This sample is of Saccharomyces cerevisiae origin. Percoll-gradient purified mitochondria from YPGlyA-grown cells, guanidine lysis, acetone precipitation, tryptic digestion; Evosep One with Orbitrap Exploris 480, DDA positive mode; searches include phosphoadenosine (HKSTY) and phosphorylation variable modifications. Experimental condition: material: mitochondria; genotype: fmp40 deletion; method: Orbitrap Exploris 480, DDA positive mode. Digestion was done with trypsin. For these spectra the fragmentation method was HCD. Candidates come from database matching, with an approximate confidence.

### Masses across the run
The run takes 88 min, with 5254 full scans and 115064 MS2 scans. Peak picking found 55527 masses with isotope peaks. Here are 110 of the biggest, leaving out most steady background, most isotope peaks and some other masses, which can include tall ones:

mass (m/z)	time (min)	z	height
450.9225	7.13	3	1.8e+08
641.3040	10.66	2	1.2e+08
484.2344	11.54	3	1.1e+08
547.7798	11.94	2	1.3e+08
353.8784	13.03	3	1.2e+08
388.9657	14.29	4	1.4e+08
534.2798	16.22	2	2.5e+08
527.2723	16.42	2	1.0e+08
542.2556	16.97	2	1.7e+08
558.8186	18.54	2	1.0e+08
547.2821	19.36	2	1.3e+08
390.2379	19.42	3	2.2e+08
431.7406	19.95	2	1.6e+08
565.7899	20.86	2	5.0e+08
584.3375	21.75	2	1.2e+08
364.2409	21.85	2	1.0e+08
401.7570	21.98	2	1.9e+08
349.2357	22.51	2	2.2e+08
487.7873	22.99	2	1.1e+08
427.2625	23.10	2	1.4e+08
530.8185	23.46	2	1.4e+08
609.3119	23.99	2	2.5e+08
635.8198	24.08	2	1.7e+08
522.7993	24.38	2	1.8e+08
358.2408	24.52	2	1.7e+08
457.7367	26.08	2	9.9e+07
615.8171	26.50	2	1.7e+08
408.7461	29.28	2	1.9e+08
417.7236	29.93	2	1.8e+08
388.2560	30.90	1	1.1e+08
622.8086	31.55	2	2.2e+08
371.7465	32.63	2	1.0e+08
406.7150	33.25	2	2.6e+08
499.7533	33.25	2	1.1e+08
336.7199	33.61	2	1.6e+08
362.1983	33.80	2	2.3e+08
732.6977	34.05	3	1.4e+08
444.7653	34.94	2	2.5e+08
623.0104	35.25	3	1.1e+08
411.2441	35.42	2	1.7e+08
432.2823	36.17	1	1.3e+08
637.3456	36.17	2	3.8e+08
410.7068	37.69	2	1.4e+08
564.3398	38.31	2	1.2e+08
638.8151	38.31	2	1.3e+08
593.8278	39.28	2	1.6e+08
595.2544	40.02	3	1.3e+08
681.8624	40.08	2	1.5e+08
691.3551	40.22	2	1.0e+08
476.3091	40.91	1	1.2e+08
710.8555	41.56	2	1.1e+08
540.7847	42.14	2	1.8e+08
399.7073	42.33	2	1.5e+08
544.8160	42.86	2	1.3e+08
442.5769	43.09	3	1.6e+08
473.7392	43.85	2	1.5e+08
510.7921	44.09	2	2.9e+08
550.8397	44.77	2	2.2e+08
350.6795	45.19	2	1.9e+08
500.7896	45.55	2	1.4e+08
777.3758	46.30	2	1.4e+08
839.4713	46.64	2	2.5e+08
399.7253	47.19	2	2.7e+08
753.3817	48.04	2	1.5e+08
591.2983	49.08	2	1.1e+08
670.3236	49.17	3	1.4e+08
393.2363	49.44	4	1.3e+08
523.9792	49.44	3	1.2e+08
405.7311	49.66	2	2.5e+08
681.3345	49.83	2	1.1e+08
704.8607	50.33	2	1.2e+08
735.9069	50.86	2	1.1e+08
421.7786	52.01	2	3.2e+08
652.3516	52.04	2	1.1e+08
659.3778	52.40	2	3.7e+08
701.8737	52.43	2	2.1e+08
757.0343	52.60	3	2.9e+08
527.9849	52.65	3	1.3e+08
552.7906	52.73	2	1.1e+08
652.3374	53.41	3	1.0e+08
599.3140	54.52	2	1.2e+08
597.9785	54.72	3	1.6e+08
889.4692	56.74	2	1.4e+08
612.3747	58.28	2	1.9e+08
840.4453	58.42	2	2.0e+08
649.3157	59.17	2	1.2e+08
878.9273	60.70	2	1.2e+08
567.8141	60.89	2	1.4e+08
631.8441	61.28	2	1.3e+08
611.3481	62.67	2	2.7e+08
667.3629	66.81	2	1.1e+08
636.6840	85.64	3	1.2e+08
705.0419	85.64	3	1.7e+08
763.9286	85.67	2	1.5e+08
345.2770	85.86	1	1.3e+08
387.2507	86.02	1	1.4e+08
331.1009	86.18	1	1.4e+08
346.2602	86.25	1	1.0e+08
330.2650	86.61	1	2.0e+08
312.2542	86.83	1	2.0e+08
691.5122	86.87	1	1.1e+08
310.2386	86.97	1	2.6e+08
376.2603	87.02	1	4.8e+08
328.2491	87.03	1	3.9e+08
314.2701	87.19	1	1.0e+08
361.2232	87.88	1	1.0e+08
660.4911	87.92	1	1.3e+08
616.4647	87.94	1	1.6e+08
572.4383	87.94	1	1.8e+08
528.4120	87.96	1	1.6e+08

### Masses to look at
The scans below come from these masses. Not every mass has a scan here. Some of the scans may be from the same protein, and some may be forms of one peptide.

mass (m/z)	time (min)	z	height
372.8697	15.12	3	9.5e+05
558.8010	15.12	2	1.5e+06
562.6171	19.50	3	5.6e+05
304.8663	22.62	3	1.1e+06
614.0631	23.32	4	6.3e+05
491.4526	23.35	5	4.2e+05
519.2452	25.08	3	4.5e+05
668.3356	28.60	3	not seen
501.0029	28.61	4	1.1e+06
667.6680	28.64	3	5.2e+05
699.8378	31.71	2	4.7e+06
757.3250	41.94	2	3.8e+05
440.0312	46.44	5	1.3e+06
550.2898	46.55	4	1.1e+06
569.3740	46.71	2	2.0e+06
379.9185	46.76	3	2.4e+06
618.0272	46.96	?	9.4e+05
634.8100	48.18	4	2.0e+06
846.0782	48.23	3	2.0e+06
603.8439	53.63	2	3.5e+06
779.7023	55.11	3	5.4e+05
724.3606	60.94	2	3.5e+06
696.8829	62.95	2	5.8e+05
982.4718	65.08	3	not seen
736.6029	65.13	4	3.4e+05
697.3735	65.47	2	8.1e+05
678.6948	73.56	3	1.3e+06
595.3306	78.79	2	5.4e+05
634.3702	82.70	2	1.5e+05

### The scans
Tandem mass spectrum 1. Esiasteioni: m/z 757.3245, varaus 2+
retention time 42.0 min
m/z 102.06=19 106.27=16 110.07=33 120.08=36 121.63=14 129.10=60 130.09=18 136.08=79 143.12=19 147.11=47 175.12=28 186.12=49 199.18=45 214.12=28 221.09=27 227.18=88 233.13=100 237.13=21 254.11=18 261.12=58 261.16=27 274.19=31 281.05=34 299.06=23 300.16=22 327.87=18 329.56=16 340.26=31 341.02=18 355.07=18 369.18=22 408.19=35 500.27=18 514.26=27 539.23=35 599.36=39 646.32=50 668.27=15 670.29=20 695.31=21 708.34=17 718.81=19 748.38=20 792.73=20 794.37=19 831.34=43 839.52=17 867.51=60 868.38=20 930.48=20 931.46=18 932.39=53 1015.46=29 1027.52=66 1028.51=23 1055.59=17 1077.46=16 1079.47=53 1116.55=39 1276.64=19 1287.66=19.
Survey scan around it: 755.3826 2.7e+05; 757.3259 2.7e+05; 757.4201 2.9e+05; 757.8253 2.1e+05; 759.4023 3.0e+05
Matches:
- SSPYFTYEMM(ox)NK: very likely, 90%
- SSPYFTYEM(ox)MNK: long shot, 10%
The site of the modification is ambiguous.
From: MIOREX complex component 2 (COQ11, Q05892)
Fragment ions for the first candidate: 102.06 is E immonium; 120.08 is F immonium; 129.10 is y1-H2O; 130.09 is y1-NH3; 136.08 is Y immonium; 147.11 is y1; 254.11 is b3-H2O; 261.16 is y2; 408.19 is y3; 539.23 is y4; 668.27 is y5; 670.29 is y10++; 831.34 is y6; 932.39 is y7; 1015.46 is y8-CH4SO; 1079.47 is y8

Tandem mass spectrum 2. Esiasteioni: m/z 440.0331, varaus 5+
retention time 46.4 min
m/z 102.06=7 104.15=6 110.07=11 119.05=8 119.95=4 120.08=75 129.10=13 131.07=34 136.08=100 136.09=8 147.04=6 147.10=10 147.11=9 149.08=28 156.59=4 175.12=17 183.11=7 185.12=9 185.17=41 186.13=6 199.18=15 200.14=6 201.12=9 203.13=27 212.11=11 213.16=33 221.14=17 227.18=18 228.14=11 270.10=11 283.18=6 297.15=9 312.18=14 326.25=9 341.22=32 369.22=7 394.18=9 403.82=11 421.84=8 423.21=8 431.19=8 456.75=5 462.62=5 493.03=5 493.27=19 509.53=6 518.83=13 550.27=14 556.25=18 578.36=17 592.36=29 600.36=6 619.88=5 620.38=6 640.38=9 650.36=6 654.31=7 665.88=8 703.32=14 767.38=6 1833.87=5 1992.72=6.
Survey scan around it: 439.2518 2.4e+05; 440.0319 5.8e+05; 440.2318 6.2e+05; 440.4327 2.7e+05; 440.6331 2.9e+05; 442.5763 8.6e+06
Matches:
- YFRPIIVRPGFM(ox)FDEHR: very likely, 90%
From: MIOREX complex component 2 (COQ11, Q05892)
Fragment ions: 102.06 is E immonium; 110.07 is H immonium; 120.08 is F immonium; 136.08 is Y immonium; 156.59 is y2++; 175.12 is y1; 212.11 is y3-H2O++; 312.18 is y2; 326.25 is int IIV; 423.21 is y3-H2O; 556.25 is y4; 600.36 is b10++; 654.31 is y10++; 703.32 is y5

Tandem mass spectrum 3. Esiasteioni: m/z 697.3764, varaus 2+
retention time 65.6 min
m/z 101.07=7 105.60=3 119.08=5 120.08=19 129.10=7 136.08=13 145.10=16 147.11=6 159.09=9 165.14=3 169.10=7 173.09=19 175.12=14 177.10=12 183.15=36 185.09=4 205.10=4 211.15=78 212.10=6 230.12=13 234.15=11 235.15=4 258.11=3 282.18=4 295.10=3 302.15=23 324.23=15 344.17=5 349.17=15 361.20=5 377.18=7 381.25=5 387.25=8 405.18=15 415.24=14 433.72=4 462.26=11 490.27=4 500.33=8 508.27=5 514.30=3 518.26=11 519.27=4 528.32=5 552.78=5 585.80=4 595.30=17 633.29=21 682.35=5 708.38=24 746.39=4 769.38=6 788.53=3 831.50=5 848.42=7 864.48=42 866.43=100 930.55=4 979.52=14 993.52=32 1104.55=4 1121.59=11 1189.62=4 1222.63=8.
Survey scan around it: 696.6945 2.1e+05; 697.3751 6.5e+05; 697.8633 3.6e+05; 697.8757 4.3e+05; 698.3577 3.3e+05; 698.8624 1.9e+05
Matches:
- GFPLIPSGYIN(deam)SK: near certain, 99%
From: MIOREX complex component 2 (COQ11, Q05892)
Fragment ions: 120.08 is F immonium; 129.10 is y1-H2O; 136.08 is Y immonium; 147.11 is y1; 177.10 is a2; 205.10 is b2; 234.15 is y2; 302.15 is b3; 324.23 is int PLI; 349.17 is y3; 387.25 is a4; 405.18 is int PSGY; 415.24 is b4; 433.72 is y8++; 462.26 is y4; 500.33 is a5; 528.32 is b5; 633.29 is int PSGYIN(deam); 682.35 is y6; 769.38 is y7; 848.42 is y8-H2O; 866.43 is y8; 979.52 is y9

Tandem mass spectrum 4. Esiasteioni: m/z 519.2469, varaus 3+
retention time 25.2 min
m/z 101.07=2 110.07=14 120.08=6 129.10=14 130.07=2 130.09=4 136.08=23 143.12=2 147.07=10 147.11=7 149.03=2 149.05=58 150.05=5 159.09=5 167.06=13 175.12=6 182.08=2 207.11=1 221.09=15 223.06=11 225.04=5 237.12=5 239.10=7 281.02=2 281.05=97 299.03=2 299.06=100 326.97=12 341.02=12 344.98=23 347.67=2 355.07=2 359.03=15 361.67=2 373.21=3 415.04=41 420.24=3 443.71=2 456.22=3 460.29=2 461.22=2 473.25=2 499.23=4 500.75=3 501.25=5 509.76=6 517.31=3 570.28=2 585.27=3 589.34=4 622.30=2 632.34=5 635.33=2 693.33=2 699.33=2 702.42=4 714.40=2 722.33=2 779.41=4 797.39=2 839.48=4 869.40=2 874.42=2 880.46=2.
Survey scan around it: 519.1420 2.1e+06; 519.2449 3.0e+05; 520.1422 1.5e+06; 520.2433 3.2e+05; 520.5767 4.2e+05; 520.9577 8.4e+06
Matches:
- RPSDEHFQWPEK: very likely, 90%
From: Protein FMP25, mitochondrial (FMP25, Q08023)
Fragment ions: 101.07 is Q immonium; 110.07 is H immonium; 120.08 is F immonium; 129.10 is y1-H2O; 130.07 is y2-NH3++; 130.09 is y1-NH3; 147.11 is y1; 159.09 is W immonium; 361.67 is b6++; 373.21 is y3; 456.22 is b4; 499.23 is b8++; 585.27 is b5; 722.33 is b6; 869.40 is b7
Probable co-eluting peptide: KNIDM(ox)VHLESVVR [z=3] - 175.12 is y1; 460.29 is y4; 589.34 is y5; 702.42 is y6; 839.48 is y7

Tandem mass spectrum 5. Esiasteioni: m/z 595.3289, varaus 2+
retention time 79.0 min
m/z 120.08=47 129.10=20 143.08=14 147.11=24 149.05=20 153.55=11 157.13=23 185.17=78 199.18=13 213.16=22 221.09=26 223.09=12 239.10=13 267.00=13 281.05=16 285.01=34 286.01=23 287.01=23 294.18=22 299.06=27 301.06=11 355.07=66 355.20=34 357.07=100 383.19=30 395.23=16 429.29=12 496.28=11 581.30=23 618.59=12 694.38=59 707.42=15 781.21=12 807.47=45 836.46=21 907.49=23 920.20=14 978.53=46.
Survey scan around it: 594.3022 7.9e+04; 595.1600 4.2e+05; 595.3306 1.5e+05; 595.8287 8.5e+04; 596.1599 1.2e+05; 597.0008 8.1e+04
Matches:
- (pyro)-QSAIILADTFK: near certain, 99%
From: MIOREX complex component 2 (COQ11, Q05892)
Fragment ions: 120.08 is F immonium; 129.10 is y1-H2O; 147.11 is y1; 294.18 is y2; 355.20 is a4; 383.19 is b4; 395.23 is y3; 496.28 is b5; 581.30 is y5; 694.38 is y6; 807.47 is y7

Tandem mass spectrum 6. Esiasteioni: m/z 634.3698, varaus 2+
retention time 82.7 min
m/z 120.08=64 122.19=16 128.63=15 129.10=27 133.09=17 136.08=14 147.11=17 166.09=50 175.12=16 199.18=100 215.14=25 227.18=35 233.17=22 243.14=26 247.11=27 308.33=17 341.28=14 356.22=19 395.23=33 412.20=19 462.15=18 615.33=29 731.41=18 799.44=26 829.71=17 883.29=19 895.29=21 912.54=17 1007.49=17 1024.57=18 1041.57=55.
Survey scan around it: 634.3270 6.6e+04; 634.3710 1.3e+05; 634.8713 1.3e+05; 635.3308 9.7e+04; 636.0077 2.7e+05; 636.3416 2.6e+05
Matches:
- IIEIFSAVFTK: likely, 80%
From: Importin subunit beta-4 (KAP123, P40069), if the peptide is right
Fragment ions: 120.08 is F immonium; 129.10 is y1-H2O; 147.11 is y1; 199.18 is a2; 215.14 is int IE-CO; 227.18 is b2; 243.14 is int IE; 356.22 is b3; 395.23 is y3; 799.44 is y7; 912.54 is y8; 1041.57 is y9

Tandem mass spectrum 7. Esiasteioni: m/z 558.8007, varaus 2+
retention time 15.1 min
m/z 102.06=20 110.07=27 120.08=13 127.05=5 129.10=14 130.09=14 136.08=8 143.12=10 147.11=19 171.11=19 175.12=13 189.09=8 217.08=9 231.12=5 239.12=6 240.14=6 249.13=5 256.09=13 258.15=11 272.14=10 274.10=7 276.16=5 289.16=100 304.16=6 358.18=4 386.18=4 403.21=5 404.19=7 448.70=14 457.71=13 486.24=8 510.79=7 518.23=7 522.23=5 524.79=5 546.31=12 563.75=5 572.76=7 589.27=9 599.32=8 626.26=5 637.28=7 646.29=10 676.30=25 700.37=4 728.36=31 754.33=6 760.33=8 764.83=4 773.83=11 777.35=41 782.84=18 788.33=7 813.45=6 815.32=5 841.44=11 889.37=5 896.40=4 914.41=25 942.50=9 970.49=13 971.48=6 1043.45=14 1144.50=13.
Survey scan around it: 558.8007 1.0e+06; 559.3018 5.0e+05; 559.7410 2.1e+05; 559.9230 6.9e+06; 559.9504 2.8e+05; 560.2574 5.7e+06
Matches:
- REAEIELEK: near certain, 99%
From: MIOREX complex component 2 (COQ11, Q05892)
Fragment ions: 102.06 is E immonium; 129.10 is y1-H2O; 130.09 is y1-NH3; 147.11 is y1; 258.15 is y2-H2O; 276.16 is y2; 486.24 is b4; 599.32 is b5; 700.37 is a6; 728.36 is b6; 813.45 is a7; 841.44 is b7; 942.50 is a8; 970.49 is b8

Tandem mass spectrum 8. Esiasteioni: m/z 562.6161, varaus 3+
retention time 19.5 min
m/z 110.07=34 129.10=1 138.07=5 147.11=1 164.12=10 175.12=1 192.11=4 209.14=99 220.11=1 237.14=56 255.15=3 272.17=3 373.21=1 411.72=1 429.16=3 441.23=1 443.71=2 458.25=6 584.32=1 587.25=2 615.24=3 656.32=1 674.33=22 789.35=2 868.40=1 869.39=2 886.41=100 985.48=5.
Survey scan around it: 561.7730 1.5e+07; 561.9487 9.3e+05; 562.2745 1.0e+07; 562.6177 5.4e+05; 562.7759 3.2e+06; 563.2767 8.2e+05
Matches:
- KRPSDEHFQWPEK via the M+2 peak: toss-up, 45%
From: Protein FMP25, mitochondrial (FMP25, Q08023), if the peptide is right
Fragment ions: 110.07 is H immonium; 129.10 is y1-H2O; 147.11 is y1; 373.21 is y3; 584.32 is b5; 656.32 is b10++

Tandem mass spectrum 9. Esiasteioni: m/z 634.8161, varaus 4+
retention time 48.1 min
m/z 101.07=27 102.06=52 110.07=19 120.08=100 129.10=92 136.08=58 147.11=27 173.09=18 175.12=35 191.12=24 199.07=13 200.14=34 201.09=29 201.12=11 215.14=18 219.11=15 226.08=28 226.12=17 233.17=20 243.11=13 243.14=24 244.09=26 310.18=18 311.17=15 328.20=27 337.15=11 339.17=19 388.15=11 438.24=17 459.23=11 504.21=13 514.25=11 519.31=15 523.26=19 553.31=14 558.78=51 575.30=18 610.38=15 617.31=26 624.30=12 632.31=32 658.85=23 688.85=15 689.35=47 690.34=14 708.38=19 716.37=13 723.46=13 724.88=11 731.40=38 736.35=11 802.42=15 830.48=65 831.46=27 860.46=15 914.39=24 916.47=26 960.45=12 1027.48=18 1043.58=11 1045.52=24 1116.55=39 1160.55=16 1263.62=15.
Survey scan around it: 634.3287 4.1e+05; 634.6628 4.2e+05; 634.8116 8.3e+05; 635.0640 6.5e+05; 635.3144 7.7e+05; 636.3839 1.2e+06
Matches:
- AKQPQYDEAELFAENINHGAYK: very likely, 90%
From: Protein FMP25, mitochondrial (FMP25, Q08023)
Fragment ions: 101.07 is Q immonium; 102.06 is E immonium; 110.07 is H immonium; 120.08 is F immonium; 129.10 is y1-H2O; 136.08 is Y immonium; 147.11 is y1; 173.09 is int EA-CO; 191.12 is int FA-CO; 200.14 is b2; 201.09 is int EA; 215.14 is int EL-CO; 219.11 is int FA; 226.08 is int EN-H2O; 226.12 is int QP; 243.14 is int EL; 244.09 is int EN; 310.18 is y2; 311.17 is b3-NH3; 328.20 is b3; 438.24 is y4; 504.21 is int PQYD; 514.25 is y9-H2O++; 523.26 is y9++; 553.31 is b5; 558.78 is y10++; 575.30 is y5; 632.31 is y11++; 688.85 is y12++; 689.35 is y6; 716.37 is b6; 802.42 is y7; 916.47 is y8; 960.45 is b8; 1027.48 is y9-H2O; 1045.52 is y9; 1116.55 is y10; 1160.55 is b10; 1263.62 is y11

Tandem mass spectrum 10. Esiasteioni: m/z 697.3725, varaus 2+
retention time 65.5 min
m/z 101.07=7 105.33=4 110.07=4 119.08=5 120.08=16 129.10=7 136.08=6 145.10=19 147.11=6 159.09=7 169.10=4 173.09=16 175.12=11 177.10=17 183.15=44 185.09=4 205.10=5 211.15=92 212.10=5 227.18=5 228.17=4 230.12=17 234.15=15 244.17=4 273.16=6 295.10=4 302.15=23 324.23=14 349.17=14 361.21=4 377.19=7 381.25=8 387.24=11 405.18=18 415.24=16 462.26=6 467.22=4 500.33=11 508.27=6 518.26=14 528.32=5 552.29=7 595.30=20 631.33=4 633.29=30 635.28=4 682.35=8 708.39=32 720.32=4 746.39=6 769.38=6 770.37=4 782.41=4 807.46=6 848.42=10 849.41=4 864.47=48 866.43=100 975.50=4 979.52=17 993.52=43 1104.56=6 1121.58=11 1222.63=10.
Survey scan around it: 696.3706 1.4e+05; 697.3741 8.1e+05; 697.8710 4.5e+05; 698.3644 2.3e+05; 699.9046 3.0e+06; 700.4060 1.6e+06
The same precursor as scan 3 and at about the same time. The peaks in common include that scan's y1, y2, y3, y4, y6, y7, y8 and y9.
Matches:
- GFPLIPSGYIN(deam)SK: near certain, 99%
From: MIOREX complex component 2 (COQ11, Q05892)
Fragment ions: 120.08 is F immonium; 129.10 is y1-H2O; 136.08 is Y immonium; 147.11 is y1; 177.10 is a2; 205.10 is b2; 234.15 is y2; 302.15 is b3; 324.23 is int PLI; 349.17 is y3; 387.24 is a4; 405.18 is int PSGY; 415.24 is b4; 462.26 is y4; 500.33 is a5; 518.26 is int PSGYI; 528.32 is b5; 633.29 is int PSGYIN(deam); 682.35 is y6; 769.38 is y7; 848.42 is y8-H2O; 849.41 is y8-NH3; 866.43 is y8; 979.52 is y9

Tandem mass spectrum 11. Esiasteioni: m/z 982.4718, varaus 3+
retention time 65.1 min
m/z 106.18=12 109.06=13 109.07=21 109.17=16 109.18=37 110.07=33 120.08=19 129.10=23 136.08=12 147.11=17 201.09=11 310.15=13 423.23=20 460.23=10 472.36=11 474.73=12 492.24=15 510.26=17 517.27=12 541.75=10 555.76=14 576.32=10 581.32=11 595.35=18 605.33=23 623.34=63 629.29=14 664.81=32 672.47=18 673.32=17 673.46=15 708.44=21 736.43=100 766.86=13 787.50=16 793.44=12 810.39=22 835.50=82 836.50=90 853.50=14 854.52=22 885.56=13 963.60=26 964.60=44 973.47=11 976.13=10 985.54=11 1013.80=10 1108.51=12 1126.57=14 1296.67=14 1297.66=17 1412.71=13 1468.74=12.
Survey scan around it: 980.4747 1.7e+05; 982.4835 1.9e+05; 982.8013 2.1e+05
Matches:
- KPGSTSDHHYFAFGN(deam)GLFGELGNNTFK via the M+2 peak: likely, 75%
- KPGSTSDHHYFAFGNGLFGELGNNTFK via the M+3 peak: long shot, 10%
A deamidated peptide is hard to tell from a heavier isotope of the unmodified one.
From: Protein FMP25, mitochondrial (FMP25, Q08023)
Fragment ions for the first candidate: 110.07 is H immonium; 120.08 is F immonium; 129.10 is y1-H2O; 136.08 is Y immonium; 147.11 is y1; 492.24 is y4-NH3; 555.76 is b10++; 629.29 is b11++; 664.81 is b12++; 673.32 is b7; 766.86 is b14++; 793.44 is y7; 810.39 is b8; 976.13 is prec-NH3+++; 1126.57 is y10; 1296.67 is y12; 1468.74 is y14

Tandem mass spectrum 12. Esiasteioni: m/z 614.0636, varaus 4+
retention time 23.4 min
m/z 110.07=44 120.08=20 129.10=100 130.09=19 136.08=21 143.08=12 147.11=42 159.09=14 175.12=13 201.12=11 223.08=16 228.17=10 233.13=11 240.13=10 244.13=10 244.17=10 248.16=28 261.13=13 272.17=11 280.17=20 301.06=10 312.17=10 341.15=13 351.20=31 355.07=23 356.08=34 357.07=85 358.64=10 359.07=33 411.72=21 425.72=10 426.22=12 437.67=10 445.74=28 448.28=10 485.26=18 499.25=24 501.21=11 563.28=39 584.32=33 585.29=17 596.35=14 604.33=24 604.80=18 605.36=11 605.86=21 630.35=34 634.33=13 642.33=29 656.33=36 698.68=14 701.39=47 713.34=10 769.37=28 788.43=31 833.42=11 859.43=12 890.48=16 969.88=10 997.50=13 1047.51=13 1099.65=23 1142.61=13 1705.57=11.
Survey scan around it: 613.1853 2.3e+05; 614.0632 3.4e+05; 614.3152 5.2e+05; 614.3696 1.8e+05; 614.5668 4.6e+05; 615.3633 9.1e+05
Matches:
- KRPSDEHFQWPEKSPDQITK: near certain, 99%
From: Protein FMP25, mitochondrial (FMP25, Q08023)
Fragment ions: 110.07 is H immonium; 120.08 is F immonium; 129.10 is y1-H2O; 130.09 is y1-NH3; 147.11 is y1; 159.09 is W immonium; 248.16 is y2; 341.15 is int PDQ; 351.20 is y6++; 425.72 is b7++; 499.25 is b8++; 563.28 is b9++; 584.32 is b5; 604.33 is y5; 656.33 is b10++; 701.39 is y6; 769.37 is b12++; 788.43 is y7; 833.42 is b13++; 997.50 is b8; 1142.61 is y10

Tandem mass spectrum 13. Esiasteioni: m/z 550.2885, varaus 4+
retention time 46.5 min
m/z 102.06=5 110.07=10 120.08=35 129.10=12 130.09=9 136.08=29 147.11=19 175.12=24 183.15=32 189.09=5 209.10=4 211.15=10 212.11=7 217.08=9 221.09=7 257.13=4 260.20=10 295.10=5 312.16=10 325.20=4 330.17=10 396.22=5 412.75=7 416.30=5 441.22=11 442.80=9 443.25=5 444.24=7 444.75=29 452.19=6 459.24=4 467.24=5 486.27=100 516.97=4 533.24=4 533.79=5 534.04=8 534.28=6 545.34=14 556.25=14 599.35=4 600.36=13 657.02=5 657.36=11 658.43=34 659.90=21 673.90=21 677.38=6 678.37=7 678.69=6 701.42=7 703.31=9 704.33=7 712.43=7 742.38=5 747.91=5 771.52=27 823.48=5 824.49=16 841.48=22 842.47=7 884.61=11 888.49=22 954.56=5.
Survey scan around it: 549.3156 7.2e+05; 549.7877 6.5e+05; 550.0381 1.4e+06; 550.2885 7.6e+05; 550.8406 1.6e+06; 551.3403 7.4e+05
Matches:
- YFRPIIVRPGFM(ox)FDEHR via the M+2 peak: near certain, 99%
From: MIOREX complex component 2 (COQ11, Q05892)
Fragment ions: 102.06 is E immonium; 110.07 is H immonium; 120.08 is F immonium; 136.08 is Y immonium; 175.12 is y1; 212.11 is y3-H2O++; 441.22 is y3; 467.24 is b3; 533.79 is prec-CH4SO++++; 534.04 is prec-CH4SO++++ 13C; 556.25 is y4; 600.36 is b10++; 673.90 is b11++; 677.38 is b5; 703.31 is y5

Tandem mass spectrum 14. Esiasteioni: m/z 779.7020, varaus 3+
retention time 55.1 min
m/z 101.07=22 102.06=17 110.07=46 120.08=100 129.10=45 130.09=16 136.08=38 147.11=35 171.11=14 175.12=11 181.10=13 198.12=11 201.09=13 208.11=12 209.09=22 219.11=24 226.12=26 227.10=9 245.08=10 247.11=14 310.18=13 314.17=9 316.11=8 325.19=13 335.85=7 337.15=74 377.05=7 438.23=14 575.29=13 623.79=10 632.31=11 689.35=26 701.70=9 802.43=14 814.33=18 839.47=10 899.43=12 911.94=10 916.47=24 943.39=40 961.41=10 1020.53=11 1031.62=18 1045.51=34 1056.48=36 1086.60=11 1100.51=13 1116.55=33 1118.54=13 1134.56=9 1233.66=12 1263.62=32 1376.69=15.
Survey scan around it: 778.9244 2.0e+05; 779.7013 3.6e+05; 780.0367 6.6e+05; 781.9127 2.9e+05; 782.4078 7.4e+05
Relative to scan 9, this peptide measures about 199.15 Da lighter. Shared peaks include that scan's y5, y6, y7, y8, y9, y10, y11 and y11++. Moved by the same mass: that scan's b10 to 961.41 (b8 here).
Matches:
- QPQYDEAELFAENINHGAYK: near certain, 99%
From: Protein FMP25, mitochondrial (FMP25, Q08023)
Fragment ions: 101.07 is a1; 102.06 is E immonium; 110.07 is H immonium; 120.08 is F immonium; 129.10 is y1-H2O; 130.09 is y1-NH3; 136.08 is Y immonium; 147.11 is y1; 198.12 is a2; 201.09 is int EA; 208.11 is b2-H2O; 209.09 is b2-NH3; 219.11 is int FA; 226.12 is b2; 245.08 is int DE; 310.18 is y2; 314.17 is int AEL; 337.15 is b3-NH3; 438.23 is y4; 575.29 is y5; 623.79 is y11-NH3++; 632.31 is y11++; 689.35 is y6; 802.43 is y7; 814.33 is b7-H2O; 899.43 is y8-NH3; 916.47 is y8; 943.39 is b8-H2O; 961.41 is b8; 1045.51 is y9; 1056.48 is y18++; 1116.55 is y10; 1263.62 is y11; 1376.69 is y12

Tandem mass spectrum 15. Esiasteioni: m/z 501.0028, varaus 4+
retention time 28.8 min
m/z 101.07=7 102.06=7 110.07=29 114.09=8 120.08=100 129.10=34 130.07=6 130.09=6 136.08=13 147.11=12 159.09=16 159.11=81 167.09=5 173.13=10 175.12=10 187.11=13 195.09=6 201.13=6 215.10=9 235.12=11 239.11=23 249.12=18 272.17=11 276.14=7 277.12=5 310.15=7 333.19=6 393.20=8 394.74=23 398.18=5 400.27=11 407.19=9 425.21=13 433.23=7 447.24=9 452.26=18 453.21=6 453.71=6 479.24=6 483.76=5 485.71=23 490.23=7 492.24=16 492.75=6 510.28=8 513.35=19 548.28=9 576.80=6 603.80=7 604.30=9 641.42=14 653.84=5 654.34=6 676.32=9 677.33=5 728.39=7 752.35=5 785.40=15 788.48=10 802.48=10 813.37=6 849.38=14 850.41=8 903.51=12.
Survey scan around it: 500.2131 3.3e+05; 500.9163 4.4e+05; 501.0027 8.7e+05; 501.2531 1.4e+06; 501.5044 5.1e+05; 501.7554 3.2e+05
Matches:
- SVTHAFKPHFPGM(ox)TNWK: near certain, 99%
From: Protein FMP25, mitochondrial (FMP25, Q08023)
Fragment ions: 110.07 is H immonium; 120.08 is F immonium; 129.10 is y1-H2O; 130.09 is y1-NH3; 147.11 is y1; 159.09 is W immonium; 159.11 is a2; 187.11 is b2; 310.15 is int THA; 333.19 is y2; 425.21 is b4; 447.24 is y3; 510.28 is int FKPH; 548.28 is y4; 576.80 is b10++; 653.84 is b12++; 654.34 is b12++ 13C; 752.35 is y6; 785.40 is y7-CH4SO; 849.38 is y7

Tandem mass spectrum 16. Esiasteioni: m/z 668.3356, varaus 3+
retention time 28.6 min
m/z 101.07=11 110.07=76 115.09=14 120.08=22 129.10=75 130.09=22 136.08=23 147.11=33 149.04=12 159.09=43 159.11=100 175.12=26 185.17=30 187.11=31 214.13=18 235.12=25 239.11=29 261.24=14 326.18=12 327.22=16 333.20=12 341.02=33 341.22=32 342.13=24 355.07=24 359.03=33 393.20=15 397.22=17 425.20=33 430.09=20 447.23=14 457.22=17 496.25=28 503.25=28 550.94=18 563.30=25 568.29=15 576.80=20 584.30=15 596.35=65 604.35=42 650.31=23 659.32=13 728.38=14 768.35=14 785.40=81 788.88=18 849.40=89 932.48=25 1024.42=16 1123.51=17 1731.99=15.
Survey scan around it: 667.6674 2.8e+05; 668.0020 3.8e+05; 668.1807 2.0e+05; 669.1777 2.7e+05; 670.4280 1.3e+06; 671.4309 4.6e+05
Matches:
- SVTHAFKPHFPGM(ox)TNWK via the M+2 peak: very likely, 90%
From: Protein FMP25, mitochondrial (FMP25, Q08023)
Fragment ions: 110.07 is H immonium; 120.08 is F immonium; 129.10 is y1-H2O; 130.09 is y1-NH3; 147.11 is y1; 159.09 is W immonium; 159.11 is a2; 187.11 is b2; 333.20 is y2; 393.20 is y7-CH4SO++; 425.20 is y7++; 447.23 is y3; 457.22 is int THAF; 496.25 is b5; 568.29 is b10-NH3++; 576.80 is b10++; 785.40 is y7-CH4SO; 788.88 is y13++; 849.40 is y7

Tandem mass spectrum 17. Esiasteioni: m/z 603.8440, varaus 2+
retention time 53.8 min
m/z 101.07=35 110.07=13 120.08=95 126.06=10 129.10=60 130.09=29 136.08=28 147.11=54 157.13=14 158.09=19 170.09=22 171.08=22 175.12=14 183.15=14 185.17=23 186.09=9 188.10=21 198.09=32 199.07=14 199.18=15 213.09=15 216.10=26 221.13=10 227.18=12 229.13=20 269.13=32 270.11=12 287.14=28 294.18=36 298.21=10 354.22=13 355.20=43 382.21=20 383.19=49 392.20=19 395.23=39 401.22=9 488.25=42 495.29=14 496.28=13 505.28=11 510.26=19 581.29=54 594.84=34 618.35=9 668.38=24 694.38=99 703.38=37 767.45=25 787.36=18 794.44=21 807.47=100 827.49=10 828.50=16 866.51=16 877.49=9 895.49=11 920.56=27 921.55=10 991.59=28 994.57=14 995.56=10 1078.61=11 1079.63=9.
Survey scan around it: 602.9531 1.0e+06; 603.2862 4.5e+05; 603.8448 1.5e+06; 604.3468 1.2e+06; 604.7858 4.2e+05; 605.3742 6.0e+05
Compared with scan 5, this peptide measures about 17.03 Da heavier. The peaks in common include scan 5's y1, y2, y3, y5, y6 and y7.
Matches:
- QSAIILADTFK: near certain, 99%
From: MIOREX complex component 2 (COQ11, Q05892)
Fragment ions: 101.07 is a1; 120.08 is F immonium; 129.10 is y1-H2O; 130.09 is y1-NH3; 147.11 is y1; 188.10 is a2; 198.09 is b2-H2O; 199.07 is b2-NH3; 199.18 is int II-CO; 216.10 is b2; 227.18 is int II; 269.13 is b3-H2O; 270.11 is b3-NH3; 287.14 is b3; 294.18 is y2; 298.21 is int AII; 382.21 is b4-H2O; 383.19 is b4-NH3; 395.23 is y3; 495.29 is b5-H2O; 496.28 is b5-NH3; 510.26 is y4; 581.29 is y5; 594.84 is prec-H2O++; 694.38 is y6; 794.44 is b8-H2O; 807.47 is y7; 895.49 is b9-H2O; 920.56 is y8; 991.59 is y9; 1078.61 is y10

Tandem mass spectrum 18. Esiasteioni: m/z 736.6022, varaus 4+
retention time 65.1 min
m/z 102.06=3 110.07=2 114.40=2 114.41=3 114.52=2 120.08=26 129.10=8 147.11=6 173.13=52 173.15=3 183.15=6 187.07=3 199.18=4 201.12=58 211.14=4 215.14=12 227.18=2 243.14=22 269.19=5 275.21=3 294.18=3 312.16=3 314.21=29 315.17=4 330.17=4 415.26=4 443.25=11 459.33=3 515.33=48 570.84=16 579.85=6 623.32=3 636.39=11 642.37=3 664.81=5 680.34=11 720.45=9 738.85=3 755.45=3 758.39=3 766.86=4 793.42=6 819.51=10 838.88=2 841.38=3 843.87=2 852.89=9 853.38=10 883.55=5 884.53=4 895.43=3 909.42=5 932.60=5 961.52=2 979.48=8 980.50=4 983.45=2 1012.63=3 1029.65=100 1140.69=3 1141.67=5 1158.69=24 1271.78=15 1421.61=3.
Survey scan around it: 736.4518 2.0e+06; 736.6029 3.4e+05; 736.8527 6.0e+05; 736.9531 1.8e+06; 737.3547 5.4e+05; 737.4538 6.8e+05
Matches:
- KPGSTSDHHYFAFGN(deam)GLFGELGNNTFK: likely, 80%
From: Protein FMP25, mitochondrial (FMP25, Q08023), if the peptide is right
Fragment ions: 102.06 is E immonium; 110.07 is H immonium; 120.08 is F immonium; 129.10 is y1-H2O; 147.11 is y1; 294.18 is y2; 312.16 is y5++; 623.32 is y5; 664.81 is b12++; 680.34 is y6; 766.86 is b14++; 793.42 is y7; 843.87 is b16-H2O++; 852.89 is b16++; 909.42 is b17++; 979.48 is y9

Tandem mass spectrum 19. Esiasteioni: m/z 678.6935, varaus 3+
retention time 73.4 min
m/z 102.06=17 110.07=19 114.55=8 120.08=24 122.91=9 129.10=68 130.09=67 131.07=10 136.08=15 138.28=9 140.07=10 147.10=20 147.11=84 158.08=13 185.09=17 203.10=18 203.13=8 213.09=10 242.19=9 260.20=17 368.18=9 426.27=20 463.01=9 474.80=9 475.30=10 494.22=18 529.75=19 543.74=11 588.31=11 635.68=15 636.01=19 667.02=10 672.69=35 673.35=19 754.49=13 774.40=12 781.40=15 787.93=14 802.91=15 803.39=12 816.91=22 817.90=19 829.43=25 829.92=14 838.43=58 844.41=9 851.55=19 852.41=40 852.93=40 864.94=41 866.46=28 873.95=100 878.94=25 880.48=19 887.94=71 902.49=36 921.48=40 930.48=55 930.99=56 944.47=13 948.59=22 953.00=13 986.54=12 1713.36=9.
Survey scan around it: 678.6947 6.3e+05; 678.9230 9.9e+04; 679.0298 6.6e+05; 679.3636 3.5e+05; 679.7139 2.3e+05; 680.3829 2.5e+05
Matches: not identified

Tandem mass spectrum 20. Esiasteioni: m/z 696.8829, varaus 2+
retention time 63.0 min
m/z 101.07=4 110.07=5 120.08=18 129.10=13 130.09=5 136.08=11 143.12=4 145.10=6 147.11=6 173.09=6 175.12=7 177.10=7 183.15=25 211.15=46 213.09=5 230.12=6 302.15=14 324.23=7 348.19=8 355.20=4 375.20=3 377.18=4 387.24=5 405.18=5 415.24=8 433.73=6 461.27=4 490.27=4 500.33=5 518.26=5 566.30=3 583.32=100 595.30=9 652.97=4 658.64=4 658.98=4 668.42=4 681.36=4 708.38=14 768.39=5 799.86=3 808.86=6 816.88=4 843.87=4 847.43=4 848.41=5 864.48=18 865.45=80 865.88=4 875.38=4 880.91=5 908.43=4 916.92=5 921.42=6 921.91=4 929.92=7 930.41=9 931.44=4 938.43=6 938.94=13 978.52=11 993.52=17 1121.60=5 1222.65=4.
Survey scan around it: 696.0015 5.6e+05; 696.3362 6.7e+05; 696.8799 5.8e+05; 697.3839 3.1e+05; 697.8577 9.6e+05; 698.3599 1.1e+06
Compared with scan 10, the neutral mass is about 0.98 Da lighter. Shared peaks include that scan's b3, b4 and y1. Moved by the same mass: that scan's y3 to 348.19, y4 to 461.27, y6 to 681.36, y7 to 768.39, y8 to 865.45.
Matches:
- GFPLIPSGYINSK: near certain, 99%
From: MIOREX complex component 2 (COQ11, Q05892)
Fragment ions: 120.08 is F immonium; 129.10 is y1-H2O; 130.09 is y1-NH3; 136.08 is Y immonium; 147.11 is y1; 177.10 is a2; 302.15 is b3; 324.23 is int PLI; 348.19 is y3; 355.20 is int IPSG; 387.24 is a4; 405.18 is int PSGY; 415.24 is b4; 461.27 is y4; 518.26 is int PSGYI; 681.36 is y6; 768.39 is y7; 847.43 is y8-H2O; 865.45 is y8; 978.52 is y9

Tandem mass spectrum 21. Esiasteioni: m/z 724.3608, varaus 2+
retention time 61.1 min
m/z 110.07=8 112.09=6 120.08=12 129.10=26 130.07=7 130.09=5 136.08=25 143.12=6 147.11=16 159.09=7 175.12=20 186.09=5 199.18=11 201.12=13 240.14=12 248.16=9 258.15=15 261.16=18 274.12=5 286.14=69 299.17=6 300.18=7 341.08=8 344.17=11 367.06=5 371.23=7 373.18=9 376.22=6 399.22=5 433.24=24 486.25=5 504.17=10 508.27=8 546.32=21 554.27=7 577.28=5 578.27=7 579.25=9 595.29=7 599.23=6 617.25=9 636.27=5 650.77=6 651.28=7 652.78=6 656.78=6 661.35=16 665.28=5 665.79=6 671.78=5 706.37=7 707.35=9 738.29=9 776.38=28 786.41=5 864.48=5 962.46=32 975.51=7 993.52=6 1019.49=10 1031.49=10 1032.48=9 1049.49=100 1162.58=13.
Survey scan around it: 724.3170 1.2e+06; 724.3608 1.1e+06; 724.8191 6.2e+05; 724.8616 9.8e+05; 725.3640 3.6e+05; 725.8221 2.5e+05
Matches:
- GDLISWDDLGQTK: near certain, 99%
From: Protein FMP25, mitochondrial (FMP25, Q08023)
Fragment ions: 129.10 is y1-H2O; 130.09 is y1-NH3; 147.11 is y1; 159.09 is W immonium; 186.09 is int GQ; 201.12 is int IS; 248.16 is y2; 258.15 is a3; 274.12 is int SW; 286.14 is b3; 299.17 is int LGQ; 371.23 is a4; 376.22 is y3; 399.22 is b4; 433.24 is y4; 486.25 is b5; 504.17 is int SWDD; 546.32 is y5; 661.35 is y6; 776.38 is y7; 962.46 is y8; 1031.49 is y9-H2O; 1032.48 is y9-NH3; 1049.49 is y9; 1162.58 is y10

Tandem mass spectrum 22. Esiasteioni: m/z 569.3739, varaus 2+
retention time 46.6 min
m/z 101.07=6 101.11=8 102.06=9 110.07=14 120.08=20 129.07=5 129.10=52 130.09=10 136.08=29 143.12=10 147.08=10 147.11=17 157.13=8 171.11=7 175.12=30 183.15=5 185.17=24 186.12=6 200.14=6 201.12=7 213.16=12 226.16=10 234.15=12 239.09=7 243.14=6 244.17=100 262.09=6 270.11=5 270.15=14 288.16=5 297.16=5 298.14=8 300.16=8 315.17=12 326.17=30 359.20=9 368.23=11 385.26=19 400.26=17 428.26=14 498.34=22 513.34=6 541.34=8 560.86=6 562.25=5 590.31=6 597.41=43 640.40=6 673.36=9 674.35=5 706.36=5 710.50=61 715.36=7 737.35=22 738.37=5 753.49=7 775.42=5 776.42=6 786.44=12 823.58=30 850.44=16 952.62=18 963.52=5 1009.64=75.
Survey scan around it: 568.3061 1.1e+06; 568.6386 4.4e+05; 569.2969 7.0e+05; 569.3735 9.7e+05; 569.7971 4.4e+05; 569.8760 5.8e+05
Matches:
- KGEILVIPIR: near certain, 99%
From: Protein FMP25, mitochondrial (FMP25, Q08023)
Fragment ions: 101.11 is a1; 102.06 is E immonium; 175.12 is y1; 186.12 is b2; 297.16 is b3-H2O; 298.14 is b3-NH3; 300.16 is int GEI; 315.17 is b3; 368.23 is y3-NH3; 385.26 is y3; 400.26 is a4; 428.26 is b4; 498.34 is y4; 513.34 is a5; 541.34 is b5; 560.86 is prec-NH3++; 597.41 is y5; 640.40 is b6; 710.50 is y6; 753.49 is b7; 823.58 is y7; 952.62 is y8; 1009.64 is y9

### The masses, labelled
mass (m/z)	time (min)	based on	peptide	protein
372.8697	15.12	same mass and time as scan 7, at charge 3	REAEIELEK	COQ11
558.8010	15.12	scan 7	REAEIELEK	COQ11
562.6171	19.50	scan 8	KRPSDEHFQWPEK via the M+2 peak (only a guess)	FMP25, if the peptide is right
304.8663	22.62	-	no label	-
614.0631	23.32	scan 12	KRPSDEHFQWPEKSPDQITK	FMP25
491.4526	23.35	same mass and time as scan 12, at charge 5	KRPSDEHFQWPEKSPDQITK	FMP25
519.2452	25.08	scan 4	RPSDEHFQWPEK	FMP25
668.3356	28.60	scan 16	SVTHAFKPHFPGM(ox)TNWK via the M+2 peak	FMP25
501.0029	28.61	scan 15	SVTHAFKPHFPGM(ox)TNWK	FMP25
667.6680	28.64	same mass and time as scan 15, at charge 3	SVTHAFKPHFPGM(ox)TNWK	FMP25
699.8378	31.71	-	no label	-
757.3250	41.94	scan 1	SSPYFTYEMM(ox)NK (site uncertain)	COQ11
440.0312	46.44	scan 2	YFRPIIVRPGFM(ox)FDEHR	COQ11
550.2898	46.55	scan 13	YFRPIIVRPGFM(ox)FDEHR via the M+2 peak	COQ11
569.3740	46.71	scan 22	KGEILVIPIR	FMP25
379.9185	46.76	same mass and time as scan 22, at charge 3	KGEILVIPIR	FMP25
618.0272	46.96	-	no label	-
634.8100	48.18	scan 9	AKQPQYDEAELFAENINHGAYK	FMP25
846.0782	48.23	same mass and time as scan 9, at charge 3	AKQPQYDEAELFAENINHGAYK	FMP25
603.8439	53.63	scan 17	QSAIILADTFK	COQ11
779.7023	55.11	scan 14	QPQYDEAELFAENINHGAYK	FMP25
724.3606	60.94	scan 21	GDLISWDDLGQTK	FMP25
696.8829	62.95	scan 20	GFPLIPSGYINSK	COQ11
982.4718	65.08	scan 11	KPGSTSDHHYFAFGN(deam)GLFGELGNNTFK via the M+2 peak (uncertain)	FMP25
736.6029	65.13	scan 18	KPGSTSDHHYFAFGN(deam)GLFGELGNNTFK (uncertain)	FMP25, if the peptide is right
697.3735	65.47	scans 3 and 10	GFPLIPSGYIN(deam)SK	COQ11
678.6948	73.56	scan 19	no label	-
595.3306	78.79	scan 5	(pyro)-QSAIILADTFK	COQ11
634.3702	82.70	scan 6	IIEIFSAVFTK (uncertain)	KAP123, if the peptide is right

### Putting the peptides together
- Scans 1, 2, 3, 5, 7, 10, 13, 17 and 20: 5 peptides of MIOREX complex component 2 (COQ11, Q05892). These scans cover residues 118-140, 167-188 and 192-208 of its 277 residues.
- Scans 4, 9, 11, 12, 14, 15, 16, 21 and 22: 8 peptides of Protein FMP25, mitochondrial (FMP25, Q08023). These scans cover residues 26-47, 50-69, 208-220, 244-253, 420-436 and 453-479 of its 583 residues. Scans 8 and 18 may belong here too.